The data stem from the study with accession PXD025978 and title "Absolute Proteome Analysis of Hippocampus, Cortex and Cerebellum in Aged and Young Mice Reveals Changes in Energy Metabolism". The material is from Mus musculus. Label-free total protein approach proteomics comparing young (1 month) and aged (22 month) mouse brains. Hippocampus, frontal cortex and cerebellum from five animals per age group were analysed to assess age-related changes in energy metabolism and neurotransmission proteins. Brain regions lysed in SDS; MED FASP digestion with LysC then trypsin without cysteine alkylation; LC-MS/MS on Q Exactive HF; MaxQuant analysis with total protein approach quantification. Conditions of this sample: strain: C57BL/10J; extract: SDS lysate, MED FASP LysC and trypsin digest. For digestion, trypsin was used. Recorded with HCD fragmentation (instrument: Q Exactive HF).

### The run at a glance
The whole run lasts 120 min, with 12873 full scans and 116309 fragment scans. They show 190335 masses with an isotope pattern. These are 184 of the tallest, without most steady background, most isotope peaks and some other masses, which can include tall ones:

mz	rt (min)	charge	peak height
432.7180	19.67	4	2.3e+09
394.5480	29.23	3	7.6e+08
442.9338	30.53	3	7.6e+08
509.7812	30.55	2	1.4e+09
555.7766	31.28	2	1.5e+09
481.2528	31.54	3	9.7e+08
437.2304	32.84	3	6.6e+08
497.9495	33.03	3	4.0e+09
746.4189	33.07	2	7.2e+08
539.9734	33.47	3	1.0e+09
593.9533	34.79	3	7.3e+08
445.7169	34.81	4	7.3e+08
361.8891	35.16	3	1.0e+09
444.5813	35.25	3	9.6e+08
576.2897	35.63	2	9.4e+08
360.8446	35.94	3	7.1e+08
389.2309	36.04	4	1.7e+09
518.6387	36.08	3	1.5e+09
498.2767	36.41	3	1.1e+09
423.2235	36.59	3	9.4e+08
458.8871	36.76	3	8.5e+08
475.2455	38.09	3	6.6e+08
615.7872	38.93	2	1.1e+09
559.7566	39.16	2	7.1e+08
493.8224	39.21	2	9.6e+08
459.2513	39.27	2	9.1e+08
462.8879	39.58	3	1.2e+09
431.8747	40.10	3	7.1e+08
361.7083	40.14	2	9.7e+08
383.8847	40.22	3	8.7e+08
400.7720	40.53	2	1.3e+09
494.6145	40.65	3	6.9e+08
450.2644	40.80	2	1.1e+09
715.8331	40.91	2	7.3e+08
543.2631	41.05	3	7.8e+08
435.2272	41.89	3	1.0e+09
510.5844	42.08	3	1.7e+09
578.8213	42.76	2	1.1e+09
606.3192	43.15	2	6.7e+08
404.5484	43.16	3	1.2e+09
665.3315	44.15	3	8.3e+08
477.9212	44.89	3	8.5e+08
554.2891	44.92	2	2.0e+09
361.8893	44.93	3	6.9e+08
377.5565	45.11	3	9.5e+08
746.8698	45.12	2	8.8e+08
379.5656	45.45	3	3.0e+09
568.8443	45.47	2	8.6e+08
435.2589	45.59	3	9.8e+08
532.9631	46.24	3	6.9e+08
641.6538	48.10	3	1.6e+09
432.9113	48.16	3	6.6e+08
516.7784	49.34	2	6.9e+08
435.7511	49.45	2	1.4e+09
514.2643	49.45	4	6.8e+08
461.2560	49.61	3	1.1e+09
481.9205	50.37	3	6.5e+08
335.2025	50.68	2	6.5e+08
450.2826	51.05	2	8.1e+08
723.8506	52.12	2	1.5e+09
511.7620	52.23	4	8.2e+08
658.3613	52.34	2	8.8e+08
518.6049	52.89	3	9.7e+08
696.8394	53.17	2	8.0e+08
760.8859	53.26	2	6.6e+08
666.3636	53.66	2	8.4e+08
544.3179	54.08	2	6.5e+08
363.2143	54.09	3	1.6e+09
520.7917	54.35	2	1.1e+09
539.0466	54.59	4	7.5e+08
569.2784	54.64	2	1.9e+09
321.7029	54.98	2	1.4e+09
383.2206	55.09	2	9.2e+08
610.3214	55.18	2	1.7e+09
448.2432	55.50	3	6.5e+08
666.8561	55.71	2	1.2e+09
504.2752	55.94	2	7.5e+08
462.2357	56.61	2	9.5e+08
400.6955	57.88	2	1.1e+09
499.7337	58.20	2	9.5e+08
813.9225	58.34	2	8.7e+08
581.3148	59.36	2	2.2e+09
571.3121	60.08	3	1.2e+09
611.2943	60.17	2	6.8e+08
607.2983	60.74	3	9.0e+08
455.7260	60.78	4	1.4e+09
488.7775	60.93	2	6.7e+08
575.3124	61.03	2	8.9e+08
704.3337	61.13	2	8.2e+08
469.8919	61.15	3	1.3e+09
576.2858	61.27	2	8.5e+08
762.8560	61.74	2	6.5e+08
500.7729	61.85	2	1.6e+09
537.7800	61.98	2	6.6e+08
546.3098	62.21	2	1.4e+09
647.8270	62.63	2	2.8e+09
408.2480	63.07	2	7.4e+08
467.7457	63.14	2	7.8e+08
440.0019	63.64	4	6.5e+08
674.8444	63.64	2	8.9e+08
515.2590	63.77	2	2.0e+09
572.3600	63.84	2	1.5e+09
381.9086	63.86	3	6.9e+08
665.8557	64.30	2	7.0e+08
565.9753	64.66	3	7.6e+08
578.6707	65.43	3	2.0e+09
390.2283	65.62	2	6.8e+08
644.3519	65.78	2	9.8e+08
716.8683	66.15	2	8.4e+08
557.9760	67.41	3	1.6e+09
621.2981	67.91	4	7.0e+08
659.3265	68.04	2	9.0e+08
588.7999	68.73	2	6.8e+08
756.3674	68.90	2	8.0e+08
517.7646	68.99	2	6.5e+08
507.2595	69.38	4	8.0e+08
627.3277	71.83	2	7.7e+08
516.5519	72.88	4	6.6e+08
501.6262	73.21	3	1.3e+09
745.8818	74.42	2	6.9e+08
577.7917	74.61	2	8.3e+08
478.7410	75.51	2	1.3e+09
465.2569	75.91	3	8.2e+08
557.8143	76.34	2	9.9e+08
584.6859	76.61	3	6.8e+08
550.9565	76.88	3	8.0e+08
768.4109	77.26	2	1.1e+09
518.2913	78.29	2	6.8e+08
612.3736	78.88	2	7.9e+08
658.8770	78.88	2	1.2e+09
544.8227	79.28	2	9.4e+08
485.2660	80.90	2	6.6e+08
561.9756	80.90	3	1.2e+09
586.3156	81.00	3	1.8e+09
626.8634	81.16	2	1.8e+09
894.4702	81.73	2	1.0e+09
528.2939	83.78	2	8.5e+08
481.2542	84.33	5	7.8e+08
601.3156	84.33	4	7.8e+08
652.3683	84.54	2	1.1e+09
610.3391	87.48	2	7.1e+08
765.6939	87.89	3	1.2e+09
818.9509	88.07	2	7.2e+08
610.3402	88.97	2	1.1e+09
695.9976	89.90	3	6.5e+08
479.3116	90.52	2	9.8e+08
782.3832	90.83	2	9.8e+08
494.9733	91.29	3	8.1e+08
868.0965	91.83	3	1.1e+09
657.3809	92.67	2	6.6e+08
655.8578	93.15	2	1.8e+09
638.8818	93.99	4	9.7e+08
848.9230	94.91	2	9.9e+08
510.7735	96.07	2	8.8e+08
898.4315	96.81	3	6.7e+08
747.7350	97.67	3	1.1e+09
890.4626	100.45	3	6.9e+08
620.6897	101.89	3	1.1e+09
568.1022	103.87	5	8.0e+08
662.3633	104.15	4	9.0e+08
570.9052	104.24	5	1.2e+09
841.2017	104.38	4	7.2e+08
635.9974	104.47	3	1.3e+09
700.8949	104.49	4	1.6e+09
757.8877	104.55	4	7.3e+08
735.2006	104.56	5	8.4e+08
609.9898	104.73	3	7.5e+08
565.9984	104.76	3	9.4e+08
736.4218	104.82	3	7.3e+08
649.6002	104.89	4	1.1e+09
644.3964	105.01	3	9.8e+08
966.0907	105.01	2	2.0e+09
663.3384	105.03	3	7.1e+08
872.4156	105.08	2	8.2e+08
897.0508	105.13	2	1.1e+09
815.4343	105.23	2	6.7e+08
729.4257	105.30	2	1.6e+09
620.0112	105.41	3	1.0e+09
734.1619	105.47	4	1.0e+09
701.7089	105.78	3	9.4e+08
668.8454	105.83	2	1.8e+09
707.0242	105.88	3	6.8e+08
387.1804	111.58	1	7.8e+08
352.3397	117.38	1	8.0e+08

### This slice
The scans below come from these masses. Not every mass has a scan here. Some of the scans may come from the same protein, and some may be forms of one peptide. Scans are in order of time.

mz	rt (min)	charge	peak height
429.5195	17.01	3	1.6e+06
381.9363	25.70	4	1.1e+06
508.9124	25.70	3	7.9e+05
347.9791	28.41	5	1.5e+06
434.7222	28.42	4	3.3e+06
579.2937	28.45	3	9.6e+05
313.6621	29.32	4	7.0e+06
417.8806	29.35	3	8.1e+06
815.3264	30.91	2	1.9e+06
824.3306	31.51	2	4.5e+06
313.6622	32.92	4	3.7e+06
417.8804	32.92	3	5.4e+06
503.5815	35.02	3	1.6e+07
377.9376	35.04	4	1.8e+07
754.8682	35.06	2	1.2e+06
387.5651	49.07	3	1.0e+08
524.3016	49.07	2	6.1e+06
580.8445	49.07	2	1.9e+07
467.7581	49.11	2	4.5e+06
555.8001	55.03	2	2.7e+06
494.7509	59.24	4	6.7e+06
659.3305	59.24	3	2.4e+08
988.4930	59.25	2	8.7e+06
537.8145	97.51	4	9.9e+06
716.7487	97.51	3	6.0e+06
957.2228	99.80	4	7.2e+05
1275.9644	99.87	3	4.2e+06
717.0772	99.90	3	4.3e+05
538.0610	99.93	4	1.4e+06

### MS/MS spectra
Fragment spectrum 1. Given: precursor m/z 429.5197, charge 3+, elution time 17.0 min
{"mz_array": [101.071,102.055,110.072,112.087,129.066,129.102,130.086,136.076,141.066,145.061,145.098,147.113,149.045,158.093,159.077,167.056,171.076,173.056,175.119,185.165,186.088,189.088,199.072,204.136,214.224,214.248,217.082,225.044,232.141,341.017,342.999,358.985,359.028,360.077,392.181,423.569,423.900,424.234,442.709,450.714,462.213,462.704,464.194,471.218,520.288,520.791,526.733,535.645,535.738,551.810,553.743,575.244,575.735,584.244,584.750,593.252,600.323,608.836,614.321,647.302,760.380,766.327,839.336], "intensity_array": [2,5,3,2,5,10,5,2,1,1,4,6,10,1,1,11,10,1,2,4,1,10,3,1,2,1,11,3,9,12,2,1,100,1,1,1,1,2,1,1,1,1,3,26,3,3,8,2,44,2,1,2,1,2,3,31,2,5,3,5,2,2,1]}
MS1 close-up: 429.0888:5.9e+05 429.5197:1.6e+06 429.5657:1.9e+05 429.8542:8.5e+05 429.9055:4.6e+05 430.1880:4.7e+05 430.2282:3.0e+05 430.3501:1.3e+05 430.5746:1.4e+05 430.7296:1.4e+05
Putative peptide: TDEGTYRCEGR (confident, 99%)
Protein: Neural cell adhesion molecule 1 (Ncam1, P13595)
Annotated peaks: y(1) = 175.119, y(2) = 232.141, y(4) = 464.194, y(6)²⁺ = 392.181, y(7)²⁺ = 442.709, y(8)²⁺ = 471.218, y(9)²⁺ = 535.738, y(10)²⁺ = 593.252, b(2) = 217.082, y(1)-NH3 = 158.093, y(6)-NH3 = 766.327, y(8)-H2O²⁺ = 462.213, y(8)-NH3²⁺ = 462.704, y(9)-H2O²⁺ = 526.733, y(10)-H2O²⁺ = 584.244, b(2)-H2O = 199.072, a(2) = 189.088, E immonium = 102.055, R-NH3 immonium = 112.087, Y immonium = 136.076

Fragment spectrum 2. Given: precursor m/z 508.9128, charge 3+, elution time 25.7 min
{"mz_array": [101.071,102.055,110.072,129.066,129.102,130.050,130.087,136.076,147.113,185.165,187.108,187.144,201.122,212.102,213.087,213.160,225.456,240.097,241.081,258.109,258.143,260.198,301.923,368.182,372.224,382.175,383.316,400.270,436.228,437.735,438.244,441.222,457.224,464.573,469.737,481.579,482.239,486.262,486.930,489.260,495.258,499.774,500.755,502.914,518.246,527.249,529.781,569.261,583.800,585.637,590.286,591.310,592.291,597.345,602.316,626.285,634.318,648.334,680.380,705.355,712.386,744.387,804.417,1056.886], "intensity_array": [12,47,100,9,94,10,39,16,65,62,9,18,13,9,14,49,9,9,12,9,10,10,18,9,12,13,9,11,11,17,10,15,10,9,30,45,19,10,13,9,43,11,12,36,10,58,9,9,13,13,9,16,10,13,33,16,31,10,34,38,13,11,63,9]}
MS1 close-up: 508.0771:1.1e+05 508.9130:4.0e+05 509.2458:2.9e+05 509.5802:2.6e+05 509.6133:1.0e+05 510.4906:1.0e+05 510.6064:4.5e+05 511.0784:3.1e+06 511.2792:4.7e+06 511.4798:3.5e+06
Putative peptide: QETLDGHM(ox)VVRSH (confident, 98%)
Protein: a variant or close relative of Neural cell adhesion molecule 1 (Ncam1, P13595)
Annotated peaks: y(5) = 597.345, y(6) = 744.387, y(7)²⁺ = 441.222, y(8)²⁺ = 469.737, y(9)²⁺ = 527.249, y(10)²⁺ = 583.800, y(11)²⁺ = 634.318, b(2) = 258.109, y(8)-CH4SO²⁺ = 437.735, y(9)-H2O²⁺ = 518.246, y(11)-CH4SO²⁺ = 602.316, b(2)-H2O = 240.097, b(2)-NH3 = 241.081, b(5)-H2O = 569.261, b(6)-H2O = 626.285, b(7)-H2O²⁺ = 382.175, a(1) = 101.071, prec-H2O³⁺ = 502.914, E immonium = 102.055, H immonium = 110.072

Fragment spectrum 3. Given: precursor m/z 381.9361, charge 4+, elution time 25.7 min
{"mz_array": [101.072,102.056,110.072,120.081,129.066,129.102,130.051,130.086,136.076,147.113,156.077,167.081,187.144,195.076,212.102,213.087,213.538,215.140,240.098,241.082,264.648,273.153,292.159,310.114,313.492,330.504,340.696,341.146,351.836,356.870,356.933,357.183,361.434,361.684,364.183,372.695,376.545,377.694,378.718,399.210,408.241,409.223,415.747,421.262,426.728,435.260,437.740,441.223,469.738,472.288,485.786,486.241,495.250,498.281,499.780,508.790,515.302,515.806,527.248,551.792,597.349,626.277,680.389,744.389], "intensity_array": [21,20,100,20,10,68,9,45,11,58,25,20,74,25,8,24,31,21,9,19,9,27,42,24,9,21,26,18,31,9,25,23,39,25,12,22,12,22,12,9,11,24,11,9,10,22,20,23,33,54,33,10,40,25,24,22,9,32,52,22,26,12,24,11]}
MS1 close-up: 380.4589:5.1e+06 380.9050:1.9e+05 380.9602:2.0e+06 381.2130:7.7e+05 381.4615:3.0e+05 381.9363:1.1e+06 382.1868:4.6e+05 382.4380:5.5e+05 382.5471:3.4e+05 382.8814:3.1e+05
The same neutral mass as scan 2, at another charge and at about the same time. The peaks in common include that scan's y(5), y(6), y(7)²⁺, y(8)²⁺ and y(9)²⁺.
Putative peptide: QETLDGHM(ox)VVRSH (confident, 98%)
Protein: a variant or close relative of Neural cell adhesion molecule 1 (Ncam1, P13595)
Annotated peaks: y(1) = 156.077, y(3) = 399.210, y(4) = 498.281, y(5) = 597.349, y(6) = 744.389, y(6)²⁺ = 372.695, y(7)²⁺ = 441.223, y(8)²⁺ = 469.738, y(8)³⁺ = 313.492, y(9)²⁺ = 527.248, y(9)³⁺ = 351.836, y(6)-CH4SO = 680.389, y(6)-CH4SO²⁺ = 340.696, y(6)-NH3²⁺ = 364.183, y(8)-CH4SO²⁺ = 437.740, y(9)-CH4SO²⁺ = 495.250, b(2)-H2O = 240.098, b(2)-NH3 = 241.082, b(3)-H2O = 341.146, b(6)-H2O = 626.277, a(1) = 101.072, int. DGH = 310.114, E immonium = 102.056, H immonium = 110.072

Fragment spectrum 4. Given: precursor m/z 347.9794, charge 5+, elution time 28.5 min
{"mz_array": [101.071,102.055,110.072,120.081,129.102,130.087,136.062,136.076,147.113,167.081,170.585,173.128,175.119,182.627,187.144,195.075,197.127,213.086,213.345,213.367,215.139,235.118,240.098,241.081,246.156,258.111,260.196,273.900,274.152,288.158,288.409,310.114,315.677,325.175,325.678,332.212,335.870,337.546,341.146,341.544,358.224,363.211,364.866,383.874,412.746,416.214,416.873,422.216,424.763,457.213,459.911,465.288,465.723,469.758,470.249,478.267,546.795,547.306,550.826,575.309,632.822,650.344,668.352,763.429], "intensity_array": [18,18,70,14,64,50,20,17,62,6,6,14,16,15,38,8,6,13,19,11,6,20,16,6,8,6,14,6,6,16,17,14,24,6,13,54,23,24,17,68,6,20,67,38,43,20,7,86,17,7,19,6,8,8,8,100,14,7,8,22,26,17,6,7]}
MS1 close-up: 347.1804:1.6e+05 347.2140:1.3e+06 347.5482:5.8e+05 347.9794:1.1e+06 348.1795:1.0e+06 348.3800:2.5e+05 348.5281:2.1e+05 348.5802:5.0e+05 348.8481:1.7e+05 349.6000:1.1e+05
Against scan 2, the neutral mass is about 211.14 Da heavier. Recurring here: scan 2's b(2). Moved by the same mass, divided by the ion's charge: that scan's y(7)²⁺ to 546.795 (y(9)²⁺ here), y(8)²⁺ to 575.309 (y(10)²⁺ here), y(9)²⁺ to 632.822 (y(11)²⁺ here).
Putative peptide: QETLDGHMVVRSHAR (confident, 99%)
Protein: a variant or close relative of Neural cell adhesion molecule 1 (Ncam1, P13595)
Annotated peaks: y(1) = 175.119, y(2) = 246.156, y(4) = 470.249, y(6)²⁺ = 363.211, y(7)²⁺ = 412.746, y(8)²⁺ = 478.267, y(9)²⁺ = 546.795, y(9)³⁺ = 364.866, y(10)²⁺ = 575.309, y(10)³⁺ = 383.874, y(11)²⁺ = 632.822, y(11)³⁺ = 422.216, y(12)³⁺ = 459.911, b(2) = 258.111, y(8)-NH3²⁺ = 469.758, b(2)-H2O = 240.098, b(2)-NH3 = 241.081, b(3)-H2O = 341.146, a(1) = 101.071, int. TL-CO = 187.144, int. TL-H2O = 197.127, int. TL = 215.139, int. DGH = 310.114, E immonium = 102.055, H immonium = 110.072

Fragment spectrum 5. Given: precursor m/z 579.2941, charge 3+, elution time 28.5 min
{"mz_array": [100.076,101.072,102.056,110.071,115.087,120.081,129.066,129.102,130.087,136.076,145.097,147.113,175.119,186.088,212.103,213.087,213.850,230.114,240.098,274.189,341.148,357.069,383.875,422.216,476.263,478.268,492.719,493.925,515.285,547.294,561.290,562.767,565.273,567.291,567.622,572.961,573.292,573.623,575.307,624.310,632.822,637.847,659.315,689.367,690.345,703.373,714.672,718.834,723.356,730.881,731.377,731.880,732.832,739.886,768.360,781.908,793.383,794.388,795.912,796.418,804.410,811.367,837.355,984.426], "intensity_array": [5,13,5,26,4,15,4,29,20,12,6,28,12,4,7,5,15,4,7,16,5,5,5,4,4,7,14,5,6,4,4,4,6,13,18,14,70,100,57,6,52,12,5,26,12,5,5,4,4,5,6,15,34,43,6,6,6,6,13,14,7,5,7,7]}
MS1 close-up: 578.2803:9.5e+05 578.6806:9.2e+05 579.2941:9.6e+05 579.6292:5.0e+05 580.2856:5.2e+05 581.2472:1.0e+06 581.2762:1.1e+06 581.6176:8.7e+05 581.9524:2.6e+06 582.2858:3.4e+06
Same neutral mass as scan 4, at another charge and at about the same time. Recurring here: that scan's y(1), y(8)²⁺, y(10)²⁺ and y(11)²⁺.
Putative peptide: QETLDGHMVVRSHAR (confident, 99%)
Protein: a variant or close relative of Neural cell adhesion molecule 1 (Ncam1, P13595)
Annotated peaks: y(1) = 175.119, y(8)²⁺ = 478.268, y(10)²⁺ = 575.307, y(11)²⁺ = 632.822, y(12)²⁺ = 689.367, y(13)²⁺ = 739.886, y(14)²⁺ = 804.410, y(11)-NH3²⁺ = 624.310, y(13)-H2O²⁺ = 730.881, y(13)-NH3²⁺ = 731.377, b(2)-H2O = 240.098, b(3)-H2O = 341.148, a(1) = 101.072, a(2) = 230.114, prec-H2O³⁺ = 573.292, prec-NH3³⁺ = 573.623, E immonium = 102.056, H immonium = 110.071

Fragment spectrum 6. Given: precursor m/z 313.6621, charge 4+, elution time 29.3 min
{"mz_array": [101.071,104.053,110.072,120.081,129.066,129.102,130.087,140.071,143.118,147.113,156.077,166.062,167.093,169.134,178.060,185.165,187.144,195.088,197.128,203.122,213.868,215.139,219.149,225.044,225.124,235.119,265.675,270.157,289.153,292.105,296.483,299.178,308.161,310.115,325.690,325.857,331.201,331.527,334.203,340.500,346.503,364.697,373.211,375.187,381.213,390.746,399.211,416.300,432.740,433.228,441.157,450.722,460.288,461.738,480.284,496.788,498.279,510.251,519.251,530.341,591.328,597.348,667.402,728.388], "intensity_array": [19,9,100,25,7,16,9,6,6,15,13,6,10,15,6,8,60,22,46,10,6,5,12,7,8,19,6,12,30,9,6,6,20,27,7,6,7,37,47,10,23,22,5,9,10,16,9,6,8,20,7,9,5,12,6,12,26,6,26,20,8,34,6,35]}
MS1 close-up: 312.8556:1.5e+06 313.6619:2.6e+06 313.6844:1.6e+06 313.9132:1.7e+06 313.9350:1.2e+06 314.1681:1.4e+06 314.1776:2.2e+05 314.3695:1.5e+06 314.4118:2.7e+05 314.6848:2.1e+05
Relative to scan 3, this peptide measures about 273.10 Da lighter. Recurring here: that scan's y(1), y(3), y(4) and y(5).
Putative peptide: TLDGHMVVRSH (confident, 99%)
Protein: Neural cell adhesion molecule 1 (Ncam1, P13595)
Annotated peaks: y(1) = 156.077, y(3) = 399.211, y(4) = 498.279, y(5) = 597.348, y(5)²⁺ = 299.178, y(6) = 728.388, y(6)²⁺ = 364.697, y(7)²⁺ = 433.228, y(7)³⁺ = 289.153, y(8)²⁺ = 461.738, y(8)³⁺ = 308.161, y(9)²⁺ = 519.251, y(9)³⁺ = 346.503, b(2) = 215.139, y(9)-H2O²⁺ = 510.251, b(2)-H2O = 197.128, a(2) = 187.144, int. GH-CO = 167.093, int. GH = 195.088, int. DGH = 310.115, int. DGHM = 441.157, M immonium = 104.053, H immonium = 110.072

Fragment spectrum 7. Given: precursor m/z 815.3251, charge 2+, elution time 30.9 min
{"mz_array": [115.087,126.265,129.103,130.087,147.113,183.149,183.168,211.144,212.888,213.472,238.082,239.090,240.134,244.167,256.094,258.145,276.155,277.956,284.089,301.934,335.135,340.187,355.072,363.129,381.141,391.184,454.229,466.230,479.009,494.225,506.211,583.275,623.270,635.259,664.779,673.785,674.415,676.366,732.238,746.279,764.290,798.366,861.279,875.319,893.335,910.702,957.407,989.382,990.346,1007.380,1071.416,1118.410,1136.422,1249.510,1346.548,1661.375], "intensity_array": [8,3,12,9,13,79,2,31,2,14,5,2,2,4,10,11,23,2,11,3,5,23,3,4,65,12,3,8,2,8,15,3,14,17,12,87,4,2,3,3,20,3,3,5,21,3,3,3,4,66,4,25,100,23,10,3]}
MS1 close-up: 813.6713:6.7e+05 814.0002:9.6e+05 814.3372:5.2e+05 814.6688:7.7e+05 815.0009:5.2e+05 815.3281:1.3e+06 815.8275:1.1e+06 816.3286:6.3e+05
Putative peptide: D(-h2o)GEPIENEEEDDEK (leaning, 65%) / DGE(-h2o)PIENEEEDDEK (doubtful, 20%)
The site of the modification is ambiguous.
Protein: Neural cell adhesion molecule 1 (Ncam1, P13595)
Annotated peaks (first sequence): y(1) = 147.113, y(2) = 276.155, y(3) = 391.184, y(4) = 506.211, y(5) = 635.259, y(6) = 764.290, y(7) = 893.335, y(8) = 1007.380, y(9) = 1136.422, y(10) = 1249.510, y(11) = 1346.548, y(11)²⁺ = 673.785, b(3) = 284.089, b(4) = 381.141, b(5) = 494.225, b(6) = 623.270, y(1)-H2O = 129.103, y(1)-NH3 = 130.087, y(2)-H2O = 258.145, y(6)-H2O = 746.279, y(7)-H2O = 875.319, y(8)-H2O = 989.382, y(8)-NH3 = 990.346, y(9)-H2O = 1118.410, y(11)-H2O²⁺ = 664.779, b(4)-H2O = 363.129, a(3) = 256.094, a(5) = 466.230, int. PI-CO = 183.149, int. PI = 211.144, int. EPI = 340.187, int. PIEN = 454.229, int. PIENE = 583.275

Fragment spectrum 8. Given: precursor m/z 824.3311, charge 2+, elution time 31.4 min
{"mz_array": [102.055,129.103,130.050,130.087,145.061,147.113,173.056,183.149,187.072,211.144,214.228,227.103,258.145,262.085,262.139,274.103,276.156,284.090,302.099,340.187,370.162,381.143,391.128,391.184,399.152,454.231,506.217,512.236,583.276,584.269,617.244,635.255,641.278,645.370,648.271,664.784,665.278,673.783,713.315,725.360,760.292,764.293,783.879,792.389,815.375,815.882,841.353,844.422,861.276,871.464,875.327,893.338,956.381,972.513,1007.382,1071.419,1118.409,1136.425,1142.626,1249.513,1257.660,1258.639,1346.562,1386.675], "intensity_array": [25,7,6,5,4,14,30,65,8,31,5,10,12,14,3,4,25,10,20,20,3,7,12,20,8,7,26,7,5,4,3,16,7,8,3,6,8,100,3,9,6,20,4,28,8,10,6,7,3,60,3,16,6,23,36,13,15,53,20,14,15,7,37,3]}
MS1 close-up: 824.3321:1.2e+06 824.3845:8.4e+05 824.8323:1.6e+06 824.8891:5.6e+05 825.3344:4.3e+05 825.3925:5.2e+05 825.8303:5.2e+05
Putative peptide: DGEPIENEEEDDEK (confident, 99%)
Protein: Neural cell adhesion molecule 1 (Ncam1, P13595)
Annotated peaks: y(1) = 147.113, y(2) = 276.156, y(3) = 391.184, y(5) = 635.255, y(6) = 764.293, y(7) = 893.338, y(8) = 1007.382, y(9) = 1136.425, y(10) = 1249.513, y(11) = 1346.562, y(11)²⁺ = 673.783, b(2) = 173.056, b(3) = 302.099, b(4) = 399.152, b(5) = 512.236, b(6) = 641.278, y(1)-H2O = 129.103, y(1)-NH3 = 130.087, y(2)-H2O = 258.145, y(5)-H2O = 617.244, y(7)-H2O = 875.327, y(9)-H2O = 1118.409, y(11)-H2O²⁺ = 664.784, y(11)-NH3²⁺ = 665.278, b(3)-H2O = 284.090, b(4)-H2O = 381.143, a(2) = 145.061, a(3) = 274.103, int. PI-CO = 183.149, int. GE = 187.072, int. PI = 211.144, int. EP = 227.103, int. EPI = 340.187, int. PIEN = 454.231, int. PIENE = 583.276, E immonium = 102.055
Probable second peptide in the scan: M(ox)NEDGLTPEQRVDK, 2+, precursor 824.39. Ions: b(2) = 262.085, y(2) = 262.139, b(3) = 391.128, y(5) = 645.370, y(7) = 871.464, y(8) = 972.513

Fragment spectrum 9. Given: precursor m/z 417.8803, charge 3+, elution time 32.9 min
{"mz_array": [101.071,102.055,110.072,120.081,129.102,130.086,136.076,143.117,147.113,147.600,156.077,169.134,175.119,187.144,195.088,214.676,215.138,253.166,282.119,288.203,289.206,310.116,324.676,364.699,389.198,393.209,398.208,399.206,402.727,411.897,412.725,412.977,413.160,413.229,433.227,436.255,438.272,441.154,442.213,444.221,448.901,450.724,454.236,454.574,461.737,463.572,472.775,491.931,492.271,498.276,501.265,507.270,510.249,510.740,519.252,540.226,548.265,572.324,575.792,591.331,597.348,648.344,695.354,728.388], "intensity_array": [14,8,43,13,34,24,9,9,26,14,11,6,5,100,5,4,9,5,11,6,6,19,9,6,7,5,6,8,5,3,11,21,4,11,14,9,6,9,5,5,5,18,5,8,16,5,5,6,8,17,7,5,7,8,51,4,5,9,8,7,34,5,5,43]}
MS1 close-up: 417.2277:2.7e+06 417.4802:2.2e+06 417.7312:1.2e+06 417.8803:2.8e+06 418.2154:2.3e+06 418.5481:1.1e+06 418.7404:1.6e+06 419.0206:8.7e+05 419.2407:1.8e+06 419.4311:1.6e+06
Same neutral mass as scan 6, at another charge, but 4 min later. Recurring here: scan 6's y(3), y(4), y(5), y(6), y(6)²⁺, y(7)²⁺, y(8)²⁺ and y(9)²⁺.
Putative peptide: TLDGHMVVRSH (confident, 99%)
Protein: Neural cell adhesion molecule 1 (Ncam1, P13595)
Annotated peaks: y(1) = 156.077, y(3) = 399.206, y(4) = 498.276, y(5) = 597.348, y(6) = 728.388, y(6)²⁺ = 364.699, y(7)²⁺ = 433.227, y(8)²⁺ = 461.737, y(9)²⁺ = 519.252, y(10)²⁺ = 575.792, b(2) = 215.138, y(9)-H2O²⁺ = 510.249, y(9)-NH3²⁺ = 510.740, a(2) = 187.144, int. GH = 195.088, int. DGH = 310.116, int. DGHM = 441.154, H immonium = 110.072

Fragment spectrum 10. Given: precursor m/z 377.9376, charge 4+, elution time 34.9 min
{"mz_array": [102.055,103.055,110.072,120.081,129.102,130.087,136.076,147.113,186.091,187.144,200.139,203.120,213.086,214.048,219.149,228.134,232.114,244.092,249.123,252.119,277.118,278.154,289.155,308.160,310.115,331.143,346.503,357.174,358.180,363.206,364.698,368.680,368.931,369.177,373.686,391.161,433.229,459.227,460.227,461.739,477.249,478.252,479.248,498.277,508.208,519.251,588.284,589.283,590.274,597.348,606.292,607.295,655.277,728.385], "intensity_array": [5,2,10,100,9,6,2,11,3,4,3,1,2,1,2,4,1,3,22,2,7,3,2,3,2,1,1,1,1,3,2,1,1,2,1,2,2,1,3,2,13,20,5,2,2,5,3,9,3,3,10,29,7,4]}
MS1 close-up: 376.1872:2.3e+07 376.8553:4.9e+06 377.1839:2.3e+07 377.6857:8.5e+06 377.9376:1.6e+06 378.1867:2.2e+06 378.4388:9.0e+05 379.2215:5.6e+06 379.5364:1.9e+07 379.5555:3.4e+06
Relative to scan 3, this peptide measures about 15.99 Da lighter. The peaks in common include scan 3's y(4) and y(5). Moved by the same mass, divided by the ion's charge: that scan's y(6) to 728.385, y(6)²⁺ to 364.698, y(7)²⁺ to 433.229, y(8)²⁺ to 461.739, y(8)³⁺ to 308.160.
Putative peptide: QETLDGHMVVRSH (leaning, 80%)
Protein: a variant or close relative of Neural cell adhesion molecule 1 (Ncam1, P13595), if the peptide is right
Annotated peaks: y(4) = 498.277, y(5) = 597.348, y(6) = 728.385, y(6)²⁺ = 364.698, y(7)²⁺ = 433.229, y(7)³⁺ = 289.155, y(8)²⁺ = 461.739, y(8)³⁺ = 308.160, y(9)²⁺ = 519.251, y(9)³⁺ = 346.503, prec-NH3⁴⁺ = 373.686, E immonium = 102.055, H immonium = 110.072

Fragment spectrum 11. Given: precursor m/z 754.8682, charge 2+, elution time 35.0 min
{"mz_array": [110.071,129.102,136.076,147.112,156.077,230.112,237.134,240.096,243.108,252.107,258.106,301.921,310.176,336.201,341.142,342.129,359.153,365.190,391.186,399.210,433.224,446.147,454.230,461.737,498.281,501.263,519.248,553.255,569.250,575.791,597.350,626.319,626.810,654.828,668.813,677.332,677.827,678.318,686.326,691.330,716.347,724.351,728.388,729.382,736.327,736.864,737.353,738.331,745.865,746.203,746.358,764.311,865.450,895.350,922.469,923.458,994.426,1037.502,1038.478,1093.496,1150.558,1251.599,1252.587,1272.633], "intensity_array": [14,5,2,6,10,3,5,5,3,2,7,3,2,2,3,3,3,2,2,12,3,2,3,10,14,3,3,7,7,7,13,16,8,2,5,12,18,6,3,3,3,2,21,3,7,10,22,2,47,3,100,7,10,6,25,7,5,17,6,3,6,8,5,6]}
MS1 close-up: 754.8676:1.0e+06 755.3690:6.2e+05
Compared with scan 3, this peptide measures about 15.99 Da lighter. Shared peaks include scan 3's y(1), y(3), y(4) and y(5). Moved by the same mass, divided by the ion's charge: that scan's y(6) to 728.388, y(7)²⁺ to 433.224, y(8)²⁺ to 461.737, y(9)²⁺ to 519.248.
Putative peptide: QETLDGHMVVRSH (confident, 99%)
Protein: a variant or close relative of Neural cell adhesion molecule 1 (Ncam1, P13595)
Annotated peaks: y(1) = 156.077, y(2) = 243.108, y(3) = 399.210, y(4) = 498.281, y(5) = 597.350, y(6) = 728.388, y(7) = 865.450, y(7)²⁺ = 433.224, y(8) = 922.469, y(8)²⁺ = 461.737, y(9) = 1037.502, y(9)²⁺ = 519.248, y(10) = 1150.558, y(10)²⁺ = 575.791, y(11)²⁺ = 626.319, b(2) = 258.106, b(3) = 359.153, b(12)²⁺ = 677.332, b(2)-H2O = 240.096, b(3)-H2O = 341.142, b(3)-NH3 = 342.129, b(4)-H2O = 454.230, b(5)-H2O = 569.250, b(7)-NH3 = 764.311, b(8)-NH3 = 895.350, b(9)-NH3 = 994.426, b(10)-NH3 = 1093.496, b(12)-NH3²⁺ = 668.813, a(2) = 230.112, prec-H2O²⁺ = 745.865, prec-NH3²⁺ = 746.358, H immonium = 110.071

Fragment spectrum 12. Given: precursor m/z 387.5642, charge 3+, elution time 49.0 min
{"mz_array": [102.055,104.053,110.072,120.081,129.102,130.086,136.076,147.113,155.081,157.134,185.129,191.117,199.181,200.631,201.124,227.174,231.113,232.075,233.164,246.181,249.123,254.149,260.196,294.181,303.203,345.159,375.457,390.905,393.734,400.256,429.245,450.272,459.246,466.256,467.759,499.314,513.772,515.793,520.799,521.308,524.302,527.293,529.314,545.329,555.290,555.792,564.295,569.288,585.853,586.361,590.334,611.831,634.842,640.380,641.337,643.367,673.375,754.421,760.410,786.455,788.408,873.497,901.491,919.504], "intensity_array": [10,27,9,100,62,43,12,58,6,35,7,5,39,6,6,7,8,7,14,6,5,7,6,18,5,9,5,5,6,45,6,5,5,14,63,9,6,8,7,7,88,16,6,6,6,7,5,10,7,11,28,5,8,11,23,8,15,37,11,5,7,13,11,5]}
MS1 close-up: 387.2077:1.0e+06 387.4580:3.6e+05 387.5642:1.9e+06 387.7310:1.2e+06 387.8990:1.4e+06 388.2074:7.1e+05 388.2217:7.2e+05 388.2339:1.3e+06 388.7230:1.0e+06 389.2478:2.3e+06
Putative peptide: ILARGEINFK (fairly confident, 95%)
Protein: Neural cell adhesion molecule 1 (Ncam1, P13595)
Annotated peaks: y(1) = 147.113, y(2) = 294.181, y(4) = 521.308, y(8)²⁺ = 467.759, y(9)²⁺ = 524.302, b(2) = 227.174, b(6) = 640.380, y(1)-H2O = 129.102, y(1)-NH3 = 130.086, y(8)-NH3²⁺ = 459.246, y(9)-NH3²⁺ = 515.793, a(2) = 199.181, int. LA-CO = 157.134, int. LA = 185.129, E immonium = 102.055, F immonium = 120.081

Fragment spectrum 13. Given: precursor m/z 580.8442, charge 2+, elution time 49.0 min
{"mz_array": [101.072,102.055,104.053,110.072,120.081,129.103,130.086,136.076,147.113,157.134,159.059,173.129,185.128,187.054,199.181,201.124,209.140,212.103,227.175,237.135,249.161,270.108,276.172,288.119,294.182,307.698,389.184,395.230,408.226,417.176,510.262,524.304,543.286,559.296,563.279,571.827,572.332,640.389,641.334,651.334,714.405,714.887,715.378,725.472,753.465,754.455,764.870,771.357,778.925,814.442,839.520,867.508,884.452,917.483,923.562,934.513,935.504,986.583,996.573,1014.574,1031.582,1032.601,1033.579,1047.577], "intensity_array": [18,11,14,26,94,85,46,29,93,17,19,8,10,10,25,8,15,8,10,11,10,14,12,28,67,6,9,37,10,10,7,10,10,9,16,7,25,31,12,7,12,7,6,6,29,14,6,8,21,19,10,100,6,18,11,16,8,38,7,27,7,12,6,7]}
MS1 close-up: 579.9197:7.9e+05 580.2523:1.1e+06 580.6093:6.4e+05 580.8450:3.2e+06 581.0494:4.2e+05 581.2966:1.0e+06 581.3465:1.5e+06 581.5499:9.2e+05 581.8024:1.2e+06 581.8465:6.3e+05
Same neutral mass as scan 12, in a different charge state and at about the same time. Recurring here: scan 12's b(2), y(1), y(2) and y(9)²⁺.
Putative peptide: ILARGEINFK (confident, 99%)
Protein: Neural cell adhesion molecule 1 (Ncam1, P13595)
Annotated peaks: y(1) = 147.113, y(2) = 294.182, y(3) = 408.226, y(8) = 934.513, y(9)²⁺ = 524.304, b(2) = 227.175, b(7) = 753.465, b(8) = 867.508, b(9) = 1014.574, y(1)-H2O = 129.103, y(1)-NH3 = 130.086, y(2)-H2O = 276.172, y(8)-NH3 = 917.483, b(9)-H2O = 996.573, a(2) = 199.181, a(7) = 725.472, a(9) = 986.583, prec-NH3²⁺ = 572.332, int. LA-CO = 157.134, int. LA = 185.128, E immonium = 102.055, F immonium = 120.081

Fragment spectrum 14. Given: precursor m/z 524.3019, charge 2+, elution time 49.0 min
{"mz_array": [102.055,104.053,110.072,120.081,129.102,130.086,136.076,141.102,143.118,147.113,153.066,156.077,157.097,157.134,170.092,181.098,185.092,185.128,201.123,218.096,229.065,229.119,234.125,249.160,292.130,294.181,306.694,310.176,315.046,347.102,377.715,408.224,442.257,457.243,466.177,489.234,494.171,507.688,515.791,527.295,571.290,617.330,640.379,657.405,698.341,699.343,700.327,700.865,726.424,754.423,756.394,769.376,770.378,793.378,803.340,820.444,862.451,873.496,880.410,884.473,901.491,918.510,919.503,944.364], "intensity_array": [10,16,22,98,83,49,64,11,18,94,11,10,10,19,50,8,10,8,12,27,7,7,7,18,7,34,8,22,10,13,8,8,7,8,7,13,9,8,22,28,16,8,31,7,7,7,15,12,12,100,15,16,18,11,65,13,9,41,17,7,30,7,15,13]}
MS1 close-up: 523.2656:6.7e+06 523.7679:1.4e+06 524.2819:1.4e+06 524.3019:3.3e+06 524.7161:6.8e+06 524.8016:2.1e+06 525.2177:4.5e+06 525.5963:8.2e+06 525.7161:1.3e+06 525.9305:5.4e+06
Against scan 12, the neutral mass is about 113.08 Da lighter. The two peak together, so the shorter may have broken off the longer in the ion source. Recurring here: scan 12's y(1) and y(2). Shifted by that mass: scan 12's b(6) to 527.295 (b(5) here), y(4) to 408.224 (y(3) here).
Putative peptide: LARGEINFK (confident, 98%)
Protein: Neural cell adhesion molecule 1 (Ncam1, P13595)
Annotated peaks: y(1) = 147.113, y(2) = 294.181, y(3) = 408.224, b(2) = 185.128, b(5) = 527.295, b(6) = 640.379, b(7) = 754.423, b(7)²⁺ = 377.715, b(8) = 901.491, y(1)-H2O = 129.102, y(1)-NH3 = 130.086, a(2) = 157.134, a(7) = 726.424, a(8) = 873.496, prec-NH3²⁺ = 515.791, E immonium = 102.055, F immonium = 120.081

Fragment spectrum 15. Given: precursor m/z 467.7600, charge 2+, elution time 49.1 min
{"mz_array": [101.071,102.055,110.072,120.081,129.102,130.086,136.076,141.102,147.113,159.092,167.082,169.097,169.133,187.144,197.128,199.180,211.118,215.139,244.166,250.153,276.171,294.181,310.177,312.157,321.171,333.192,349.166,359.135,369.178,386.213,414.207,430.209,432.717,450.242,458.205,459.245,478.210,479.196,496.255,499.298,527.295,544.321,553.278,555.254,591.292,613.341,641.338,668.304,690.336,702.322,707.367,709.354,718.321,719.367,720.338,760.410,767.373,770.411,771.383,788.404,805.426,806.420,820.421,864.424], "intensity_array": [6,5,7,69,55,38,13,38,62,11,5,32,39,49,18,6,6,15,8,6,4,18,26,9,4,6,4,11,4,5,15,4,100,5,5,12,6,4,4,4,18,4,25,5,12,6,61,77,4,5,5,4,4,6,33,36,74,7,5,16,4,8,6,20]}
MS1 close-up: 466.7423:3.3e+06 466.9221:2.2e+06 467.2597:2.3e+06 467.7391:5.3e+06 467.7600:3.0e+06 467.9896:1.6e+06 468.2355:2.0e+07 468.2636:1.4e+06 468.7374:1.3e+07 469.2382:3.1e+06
Against scan 14, this peptide measures about 113.08 Da lighter. Shared peaks include scan 14's y(1) and y(2). Shifted by that mass, divided by the ion's charge: scan 14's b(5) to 414.207 (b(4) here), b(6) to 527.295 (b(5) here), b(7) to 641.338 (b(6) here), b(7)²⁺ to 321.171 (b(6)²⁺ here), b(8) to 788.404 (b(7) here).
Putative peptide: ARGEINFK (confident, 98%)
Protein: Neural cell adhesion molecule 1 (Ncam1, P13595)
Annotated peaks: y(1) = 147.113, y(2) = 294.181, y(6) = 707.367, b(4) = 414.207, b(5) = 527.295, b(6) = 641.338, b(6)²⁺ = 321.171, b(7) = 788.404, y(1)-H2O = 129.102, y(1)-NH3 = 130.086, y(2)-H2O = 276.171, b(2)-NH3 = 211.118, b(7)-NH3 = 771.383, a(4) = 386.213, a(5) = 499.298, a(6) = 613.341, a(7) = 760.410, prec-NH3²⁺ = 459.245, E immonium = 102.055, F immonium = 120.081

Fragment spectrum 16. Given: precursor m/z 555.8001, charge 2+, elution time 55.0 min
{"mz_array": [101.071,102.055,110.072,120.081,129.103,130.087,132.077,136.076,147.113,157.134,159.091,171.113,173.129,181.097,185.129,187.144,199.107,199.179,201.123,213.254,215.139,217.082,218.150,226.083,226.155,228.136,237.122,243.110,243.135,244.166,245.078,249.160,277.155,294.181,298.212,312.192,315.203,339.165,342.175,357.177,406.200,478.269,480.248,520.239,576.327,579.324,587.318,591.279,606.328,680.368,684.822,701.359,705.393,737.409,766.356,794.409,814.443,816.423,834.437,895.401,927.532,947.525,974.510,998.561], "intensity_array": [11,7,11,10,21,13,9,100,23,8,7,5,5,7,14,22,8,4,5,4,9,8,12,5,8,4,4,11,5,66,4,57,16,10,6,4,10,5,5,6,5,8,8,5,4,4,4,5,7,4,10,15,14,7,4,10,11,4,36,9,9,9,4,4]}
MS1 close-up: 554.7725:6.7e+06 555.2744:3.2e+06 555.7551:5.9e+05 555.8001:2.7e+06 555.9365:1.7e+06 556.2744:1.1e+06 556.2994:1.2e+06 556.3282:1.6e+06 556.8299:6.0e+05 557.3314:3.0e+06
Putative peptide: YLEVQYAPK (fairly confident, 90%)
Protein: a variant or close relative of Neural cell adhesion molecule 1 (Ncam1, P13595)
Annotated peaks: y(1) = 147.113, y(2) = 244.166, y(3) = 315.203, y(4) = 478.269, y(5) = 606.328, y(6) = 705.393, y(7) = 834.437, y(8) = 947.525, b(2) = 277.155, b(3) = 406.200, y(1)-H2O = 129.103, y(1)-NH3 = 130.087, y(2)-H2O = 226.155, y(7)-H2O = 816.423, a(2) = 249.160, int. LE-CO = 215.139, int. VQ = 228.136, int. LE = 243.135, int. EVQ-H2O = 339.165, int. EVQ = 357.177, int. EVQY = 520.239, Q immonium = 101.071, E immonium = 102.055, Y immonium = 136.076

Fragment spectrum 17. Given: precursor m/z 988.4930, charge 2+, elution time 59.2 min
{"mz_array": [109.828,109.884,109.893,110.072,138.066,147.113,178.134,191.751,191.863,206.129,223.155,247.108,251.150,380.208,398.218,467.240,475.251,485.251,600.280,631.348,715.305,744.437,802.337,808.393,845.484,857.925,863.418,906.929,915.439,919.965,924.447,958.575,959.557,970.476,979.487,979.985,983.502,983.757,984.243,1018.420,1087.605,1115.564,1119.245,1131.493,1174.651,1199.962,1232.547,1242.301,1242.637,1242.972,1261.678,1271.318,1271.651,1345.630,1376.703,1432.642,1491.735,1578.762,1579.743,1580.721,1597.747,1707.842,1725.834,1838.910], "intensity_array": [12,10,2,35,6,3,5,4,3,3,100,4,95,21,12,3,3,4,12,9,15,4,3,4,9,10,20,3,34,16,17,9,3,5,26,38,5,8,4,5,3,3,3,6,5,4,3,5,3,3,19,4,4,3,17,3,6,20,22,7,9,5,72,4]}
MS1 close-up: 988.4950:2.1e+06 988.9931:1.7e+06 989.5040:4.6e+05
Putative peptide: HIFSDDSSELTIRNVDK (confident, 99%)
Protein: Neural cell adhesion molecule 1 (Ncam1, P13595)
Annotated peaks: y(1) = 147.113, y(4) = 475.251, y(5) = 631.348, y(6) = 744.437, y(7) = 845.484, y(8) = 958.575, y(9) = 1087.605, y(10) = 1174.651, y(11) = 1261.678, y(12) = 1376.703, y(13) = 1491.735, y(14) = 1578.762, y(15) = 1725.834, y(15)²⁺ = 863.418, y(16) = 1838.910, y(16)²⁺ = 919.965, b(2) = 251.150, b(3) = 398.218, b(4) = 485.251, b(5) = 600.280, b(6) = 715.305, b(7) = 802.337, b(9) = 1018.420, b(10) = 1131.493, b(11) = 1232.547, b(12) = 1345.630, b(14)²⁺ = 808.393, b(15)²⁺ = 857.925, b(16)²⁺ = 915.439, b(3)-H2O = 380.208, b(4)-H2O = 467.240, b(14)-H2O = 1597.747, b(16)-NH3²⁺ = 906.929, a(2) = 223.155, prec-H2O²⁺ = 979.487, prec-NH3²⁺ = 979.985, H immonium = 110.072

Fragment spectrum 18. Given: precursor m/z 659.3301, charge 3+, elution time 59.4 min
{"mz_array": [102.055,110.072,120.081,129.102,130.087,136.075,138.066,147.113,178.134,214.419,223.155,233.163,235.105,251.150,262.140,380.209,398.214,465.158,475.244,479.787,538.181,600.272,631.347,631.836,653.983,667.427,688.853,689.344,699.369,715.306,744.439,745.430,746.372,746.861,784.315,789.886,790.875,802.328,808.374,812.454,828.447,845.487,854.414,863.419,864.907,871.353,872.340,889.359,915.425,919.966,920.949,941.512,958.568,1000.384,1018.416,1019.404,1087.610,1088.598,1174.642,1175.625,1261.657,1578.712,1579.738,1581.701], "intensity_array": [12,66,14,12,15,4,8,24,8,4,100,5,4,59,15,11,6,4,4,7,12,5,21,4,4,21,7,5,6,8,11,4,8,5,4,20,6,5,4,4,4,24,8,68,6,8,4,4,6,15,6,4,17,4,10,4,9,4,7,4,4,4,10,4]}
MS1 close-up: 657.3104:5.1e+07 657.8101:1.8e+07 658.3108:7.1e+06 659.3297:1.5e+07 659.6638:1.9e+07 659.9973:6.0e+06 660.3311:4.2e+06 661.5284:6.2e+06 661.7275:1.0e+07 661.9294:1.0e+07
Same neutral mass as scan 17, at another charge and at about the same time. Recurring here: that scan's y(6), y(7), y(8), y(9), y(10), y(11), y(15)²⁺ and y(16)²⁺.
Putative peptide: HIFSDDSSELTIRNVDK (confident, 99%)
Protein: Neural cell adhesion molecule 1 (Ncam1, P13595)
Annotated peaks: y(1) = 147.113, y(2) = 262.140, y(4) = 475.244, y(5) = 631.347, y(6) = 744.439, y(7) = 845.487, y(8) = 958.568, y(8)²⁺ = 479.787, y(9) = 1087.610, y(10) = 1174.642, y(11) = 1261.657, y(12)²⁺ = 688.853, y(13)²⁺ = 746.372, y(14)²⁺ = 789.886, y(15)²⁺ = 863.419, y(16)²⁺ = 919.966, b(2) = 251.150, b(3) = 398.214, b(5) = 600.272, b(6) = 715.306, b(7) = 802.328, b(8) = 889.359, b(9) = 1018.416, b(14)²⁺ = 808.374, b(16)²⁺ = 915.425, y(1)-H2O = 129.102, y(1)-NH3 = 130.087, y(7)-NH3 = 828.447, y(15)-H2O²⁺ = 854.414, b(3)-H2O = 380.209, b(7)-H2O = 784.315, b(8)-H2O = 871.353, b(9)-H2O = 1000.384, a(2) = 223.155, E immonium = 102.055, H immonium = 110.072, F immonium = 120.081

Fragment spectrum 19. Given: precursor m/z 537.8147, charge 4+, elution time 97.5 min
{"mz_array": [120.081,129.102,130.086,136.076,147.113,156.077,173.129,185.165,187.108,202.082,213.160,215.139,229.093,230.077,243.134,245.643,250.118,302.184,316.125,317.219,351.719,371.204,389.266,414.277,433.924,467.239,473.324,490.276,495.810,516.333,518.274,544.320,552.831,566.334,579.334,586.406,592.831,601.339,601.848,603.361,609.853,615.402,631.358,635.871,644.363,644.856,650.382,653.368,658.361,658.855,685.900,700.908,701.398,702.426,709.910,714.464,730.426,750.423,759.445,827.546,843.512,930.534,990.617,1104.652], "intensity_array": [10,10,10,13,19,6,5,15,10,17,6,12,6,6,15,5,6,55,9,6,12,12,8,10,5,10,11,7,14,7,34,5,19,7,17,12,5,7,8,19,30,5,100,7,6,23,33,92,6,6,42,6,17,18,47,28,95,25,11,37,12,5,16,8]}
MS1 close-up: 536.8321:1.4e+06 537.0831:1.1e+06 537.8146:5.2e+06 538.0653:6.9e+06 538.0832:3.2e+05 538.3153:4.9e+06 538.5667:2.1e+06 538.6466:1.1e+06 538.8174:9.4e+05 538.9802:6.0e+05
Putative peptide: DVRFIVLSNNYLQIRGIK (confident, 99%)
Protein: Neural cell adhesion molecule 1 (Ncam1, P13595)
Annotated peaks: y(1) = 147.113, y(3) = 317.219, y(4) = 473.324, y(5) = 586.406, y(6) = 714.464, y(7) = 827.546, y(7)²⁺ = 414.277, y(8) = 990.617, y(8)²⁺ = 495.810, y(9) = 1104.652, y(9)²⁺ = 552.831, y(10)²⁺ = 609.853, y(11)²⁺ = 653.368, y(12)²⁺ = 709.910, y(13)²⁺ = 759.445, b(3) = 371.204, b(4) = 518.274, b(5) = 631.358, b(6) = 730.426, b(7) = 843.512, b(8) = 930.534, y(1)-H2O = 129.102, y(1)-NH3 = 130.086, y(10)-NH3²⁺ = 601.339, y(11)-H2O²⁺ = 644.363, y(11)-NH3²⁺ = 644.856, y(12)-H2O²⁺ = 700.908, y(12)-NH3²⁺ = 701.398, a(2) = 187.108, a(4) = 490.276, a(5) = 603.361, a(6) = 702.426, int. IV-CO = 185.165, int. SN = 202.082, int. IV = 213.160, int. NN = 229.093, int. SNN = 316.125, int. VRFI = 516.333, F immonium = 120.081, Y immonium = 136.076

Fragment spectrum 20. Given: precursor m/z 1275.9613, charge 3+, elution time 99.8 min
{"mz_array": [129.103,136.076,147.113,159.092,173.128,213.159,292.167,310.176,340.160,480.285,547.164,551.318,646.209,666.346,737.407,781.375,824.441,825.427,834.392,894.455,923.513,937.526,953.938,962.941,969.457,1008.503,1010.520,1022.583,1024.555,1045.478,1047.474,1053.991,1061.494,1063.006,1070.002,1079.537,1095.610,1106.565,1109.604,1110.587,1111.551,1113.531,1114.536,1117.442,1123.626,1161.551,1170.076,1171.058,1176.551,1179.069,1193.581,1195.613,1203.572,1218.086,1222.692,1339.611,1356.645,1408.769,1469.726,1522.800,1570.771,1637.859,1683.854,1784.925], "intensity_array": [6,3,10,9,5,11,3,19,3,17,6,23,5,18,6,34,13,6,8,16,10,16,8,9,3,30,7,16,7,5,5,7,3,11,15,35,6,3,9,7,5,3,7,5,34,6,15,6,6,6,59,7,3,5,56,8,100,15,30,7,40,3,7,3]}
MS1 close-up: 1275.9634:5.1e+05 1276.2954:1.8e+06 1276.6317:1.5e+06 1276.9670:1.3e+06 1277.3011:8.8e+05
Putative peptide: LSPNQQRISVVWNDDDSSTLTIYNANIDDAGIYK (confident, 99%)
Protein: Neural cell adhesion molecule 1 (Ncam1, P13595)
Annotated peaks: y(1) = 147.113, y(2) = 310.176, y(4) = 480.285, y(5) = 551.318, y(6) = 666.346, y(7) = 781.375, y(8) = 894.455, y(9) = 1008.503, y(10) = 1079.537, y(11) = 1193.581, y(12) = 1356.645, y(13) = 1469.726, y(14) = 1570.771, y(15) = 1683.854, y(16) = 1784.925, b(7) = 824.441, b(8) = 937.526, b(9) = 1024.555, b(10) = 1123.626, b(11) = 1222.692, b(12) = 1408.769, b(13) = 1522.800, b(14) = 1637.859, b(21)²⁺ = 1179.069, y(1)-H2O = 129.103, y(2)-H2O = 292.167, y(11)-NH3 = 1176.551, y(12)-NH3 = 1339.611, b(17)-NH3²⁺ = 969.457, b(19)-H2O²⁺ = 1063.006, b(21)-H2O²⁺ = 1170.076, a(2) = 173.128, int. PNQ = 340.160, int. PNQQRI = 737.407, Y immonium = 136.076, W immonium = 159.092

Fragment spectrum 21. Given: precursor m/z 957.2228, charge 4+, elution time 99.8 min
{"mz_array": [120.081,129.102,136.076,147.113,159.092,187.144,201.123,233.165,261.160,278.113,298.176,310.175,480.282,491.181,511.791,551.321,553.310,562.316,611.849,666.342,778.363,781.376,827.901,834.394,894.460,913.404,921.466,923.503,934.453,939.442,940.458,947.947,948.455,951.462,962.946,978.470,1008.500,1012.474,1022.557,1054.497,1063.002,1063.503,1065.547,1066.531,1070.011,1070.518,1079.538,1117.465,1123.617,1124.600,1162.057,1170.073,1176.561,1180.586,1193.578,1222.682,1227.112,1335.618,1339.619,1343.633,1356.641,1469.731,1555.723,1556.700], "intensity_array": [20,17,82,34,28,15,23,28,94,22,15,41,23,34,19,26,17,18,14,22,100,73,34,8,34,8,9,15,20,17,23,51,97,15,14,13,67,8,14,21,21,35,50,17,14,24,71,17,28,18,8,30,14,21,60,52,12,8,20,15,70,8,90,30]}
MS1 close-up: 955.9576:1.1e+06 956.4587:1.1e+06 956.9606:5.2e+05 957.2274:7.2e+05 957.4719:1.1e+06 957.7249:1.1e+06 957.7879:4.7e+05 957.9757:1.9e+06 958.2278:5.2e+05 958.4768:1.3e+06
Same neutral mass as scan 20, in a different charge state and at about the same time. Shared peaks include that scan's y(6), y(7), y(8), y(9), y(10), y(11), y(12) and y(13).
Putative peptide: LSPNQQRISVVWNDDDSSTLTIYNANIDDAGIYK (confident, 99%)
Protein: Neural cell adhesion molecule 1 (Ncam1, P13595)
Annotated peaks: y(1) = 147.113, y(2) = 310.175, y(4) = 480.282, y(5) = 551.321, y(6) = 666.342, y(7) = 781.376, y(8) = 894.460, y(9) = 1008.500, y(10) = 1079.538, y(11) = 1193.578, y(12) = 1356.641, y(13) = 1469.731, b(2) = 201.123, b(3) = 298.176, b(10) = 1123.617, b(10)²⁺ = 562.316, b(11) = 1222.682, b(11)²⁺ = 611.849, b(16)²⁺ = 934.453, y(1)-H2O = 129.102, y(11)-NH3 = 1176.561, y(12)-NH3 = 1339.619, b(10)-H2O²⁺ = 553.310, b(18)-H2O²⁺ = 1012.474, b(19)-H2O²⁺ = 1063.002, b(19)-NH3²⁺ = 1063.503, b(21)-H2O²⁺ = 1170.073, b(22)-NH3²⁺ = 1227.112, int. YN = 278.113, Y immonium = 136.076, W immonium = 159.092

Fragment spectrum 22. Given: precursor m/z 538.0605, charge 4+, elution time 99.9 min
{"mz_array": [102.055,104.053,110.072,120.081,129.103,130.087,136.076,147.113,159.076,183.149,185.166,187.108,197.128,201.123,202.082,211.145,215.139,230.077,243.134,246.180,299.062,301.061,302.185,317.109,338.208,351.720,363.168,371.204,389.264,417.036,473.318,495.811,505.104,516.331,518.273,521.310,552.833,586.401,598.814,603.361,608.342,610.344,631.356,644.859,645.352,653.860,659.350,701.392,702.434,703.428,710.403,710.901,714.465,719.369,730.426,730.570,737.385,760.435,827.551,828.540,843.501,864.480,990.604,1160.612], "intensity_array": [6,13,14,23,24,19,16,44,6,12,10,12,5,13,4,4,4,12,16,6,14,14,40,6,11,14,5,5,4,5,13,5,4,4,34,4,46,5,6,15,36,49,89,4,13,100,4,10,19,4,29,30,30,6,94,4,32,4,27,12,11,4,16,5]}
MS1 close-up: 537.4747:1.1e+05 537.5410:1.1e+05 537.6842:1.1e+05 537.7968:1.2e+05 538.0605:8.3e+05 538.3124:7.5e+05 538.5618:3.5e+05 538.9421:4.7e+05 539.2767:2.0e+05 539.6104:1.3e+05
Against scan 19, this peptide measures about 0.98 Da heavier. Shared peaks include that scan's y(1), y(4), y(5), y(6), y(7), y(8), y(8)²⁺ and y(9)²⁺. Shifted by that mass, divided by the ion's charge: that scan's y(10)²⁺ to 610.344, y(11)²⁺ to 653.860, y(12)²⁺ to 710.403.
Putative peptide: DVRFIVLSN(deam)NYLQIRGIK (fairly confident, 90%) / DVRFIVLSNN(deam)YLQIRGIK (doubtful, 5%)
The site of the modification is ambiguous.
Protein: Neural cell adhesion molecule 1 (Ncam1, P13595)
Annotated peaks (first sequence): y(1) = 147.113, y(4) = 473.318, y(5) = 586.401, y(6) = 714.465, y(7) = 827.551, y(8) = 990.604, y(8)²⁺ = 495.811, y(9)²⁺ = 552.833, y(10)²⁺ = 610.344, y(11)²⁺ = 653.860, y(12)²⁺ = 710.403, b(3) = 371.204, b(4) = 518.273, b(5) = 631.356, b(6) = 730.426, b(7) = 843.501, y(1)-H2O = 129.103, y(1)-NH3 = 130.087, y(11)-H2O²⁺ = 644.859, y(11)-NH3²⁺ = 645.352, y(12)-H2O²⁺ = 701.392, a(2) = 187.108, a(5) = 603.361, a(6) = 702.434, int. LS = 201.123, int. N(deam)N-CO = 202.082, int. N(deam)N = 230.077, int. SN(deam)N = 317.109, int. VRFI = 516.331, F immonium = 120.081, Y immonium = 136.076, y(12)²⁺ 13C = 710.901

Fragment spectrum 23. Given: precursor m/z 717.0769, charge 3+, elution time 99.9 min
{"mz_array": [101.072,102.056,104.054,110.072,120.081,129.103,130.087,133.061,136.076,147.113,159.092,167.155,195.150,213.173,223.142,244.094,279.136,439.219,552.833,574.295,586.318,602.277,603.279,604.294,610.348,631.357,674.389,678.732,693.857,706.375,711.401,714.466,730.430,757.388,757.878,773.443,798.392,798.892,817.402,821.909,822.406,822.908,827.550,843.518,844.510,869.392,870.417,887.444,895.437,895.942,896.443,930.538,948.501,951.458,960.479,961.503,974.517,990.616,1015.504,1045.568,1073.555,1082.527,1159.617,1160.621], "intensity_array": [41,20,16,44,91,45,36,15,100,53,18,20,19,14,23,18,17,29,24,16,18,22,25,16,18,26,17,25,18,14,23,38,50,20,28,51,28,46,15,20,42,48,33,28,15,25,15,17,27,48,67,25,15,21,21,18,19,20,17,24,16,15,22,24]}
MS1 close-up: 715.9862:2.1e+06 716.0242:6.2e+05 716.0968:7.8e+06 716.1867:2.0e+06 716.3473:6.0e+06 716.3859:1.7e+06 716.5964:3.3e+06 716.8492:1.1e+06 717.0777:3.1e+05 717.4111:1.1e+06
Same neutral mass as scan 22, at another charge and at about the same time. Shared peaks include scan 22's b(6), b(7), y(1), y(6), y(7), y(8), y(9)²⁺ and y(10)²⁺.
Putative peptide: DVRFIVLSN(deam)NYLQIRGIK (confident, 98%)
Protein: Neural cell adhesion molecule 1 (Ncam1, P13595)
Annotated peaks: y(1) = 147.113, y(6) = 714.466, y(7) = 827.550, y(8) = 990.616, y(9)²⁺ = 552.833, y(10)²⁺ = 610.348, y(17)³⁺ = 678.732, b(5) = 631.357, b(6) = 730.430, b(7) = 843.518, b(8) = 930.538, b(9) = 1045.568, b(10) = 1159.617, y(1)-H2O = 129.103, y(1)-NH3 = 130.087, prec-NH3³⁺ = 711.401, Q immonium = 101.072, F immonium = 120.081, Y immonium = 136.076, b(10) 13C = 1160.621

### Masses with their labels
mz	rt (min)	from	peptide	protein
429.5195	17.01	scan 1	TDEGTYRCEGR	Ncam1
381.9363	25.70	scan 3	QETLDGHM(ox)VVRSH	a variant or close relative of Ncam1
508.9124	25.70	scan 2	QETLDGHM(ox)VVRSH	a variant or close relative of Ncam1
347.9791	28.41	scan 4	QETLDGHMVVRSHAR	a variant or close relative of Ncam1
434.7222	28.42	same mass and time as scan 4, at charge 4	QETLDGHMVVRSHAR	a variant or close relative of Ncam1
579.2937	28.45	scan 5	QETLDGHMVVRSHAR	a variant or close relative of Ncam1
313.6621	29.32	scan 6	TLDGHMVVRSH	Ncam1
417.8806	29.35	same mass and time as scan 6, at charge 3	TLDGHMVVRSH	Ncam1
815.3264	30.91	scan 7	D(-h2o)GEPIENEEEDDEK (site uncertain)	Ncam1
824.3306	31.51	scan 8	DGEPIENEEEDDEK	Ncam1
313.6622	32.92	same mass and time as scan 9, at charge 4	TLDGHMVVRSH	Ncam1
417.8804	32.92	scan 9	TLDGHMVVRSH	Ncam1
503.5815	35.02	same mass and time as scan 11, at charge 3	QETLDGHMVVRSH	a variant or close relative of Ncam1
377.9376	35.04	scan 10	QETLDGHMVVRSH (uncertain)	a variant or close relative of Ncam1, if the peptide is right
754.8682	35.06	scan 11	QETLDGHMVVRSH	a variant or close relative of Ncam1
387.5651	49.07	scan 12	ILARGEINFK	Ncam1
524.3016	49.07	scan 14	LARGEINFK	Ncam1
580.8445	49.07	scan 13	ILARGEINFK	Ncam1
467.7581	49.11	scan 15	ARGEINFK	Ncam1
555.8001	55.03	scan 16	YLEVQYAPK	a variant or close relative of Ncam1
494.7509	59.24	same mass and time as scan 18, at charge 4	HIFSDDSSELTIRNVDK	Ncam1
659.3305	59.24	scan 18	HIFSDDSSELTIRNVDK	Ncam1
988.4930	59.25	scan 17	HIFSDDSSELTIRNVDK	Ncam1
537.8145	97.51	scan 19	DVRFIVLSNNYLQIRGIK	Ncam1
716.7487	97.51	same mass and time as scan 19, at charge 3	DVRFIVLSNNYLQIRGIK	Ncam1
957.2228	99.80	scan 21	LSPNQQRISVVWNDDDSSTLTIYNANIDDAGIYK	Ncam1
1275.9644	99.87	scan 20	LSPNQQRISVVWNDDDSSTLTIYNANIDDAGIYK	Ncam1
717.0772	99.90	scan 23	DVRFIVLSN(deam)NYLQIRGIK	Ncam1
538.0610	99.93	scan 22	DVRFIVLSN(deam)NYLQIRGIK (site uncertain)	Ncam1

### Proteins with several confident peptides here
- Scans 1, 2, 3, 4, 5, 6, 7, 8, 9, 11, 12, 13, 14, 15, 16, 17, 18, 19, 20, 21, 22 and 23: 12 peptides of Neural cell adhesion molecule 1 (Ncam1, P13595) or of its close relatives. Scan 10 may belong here too.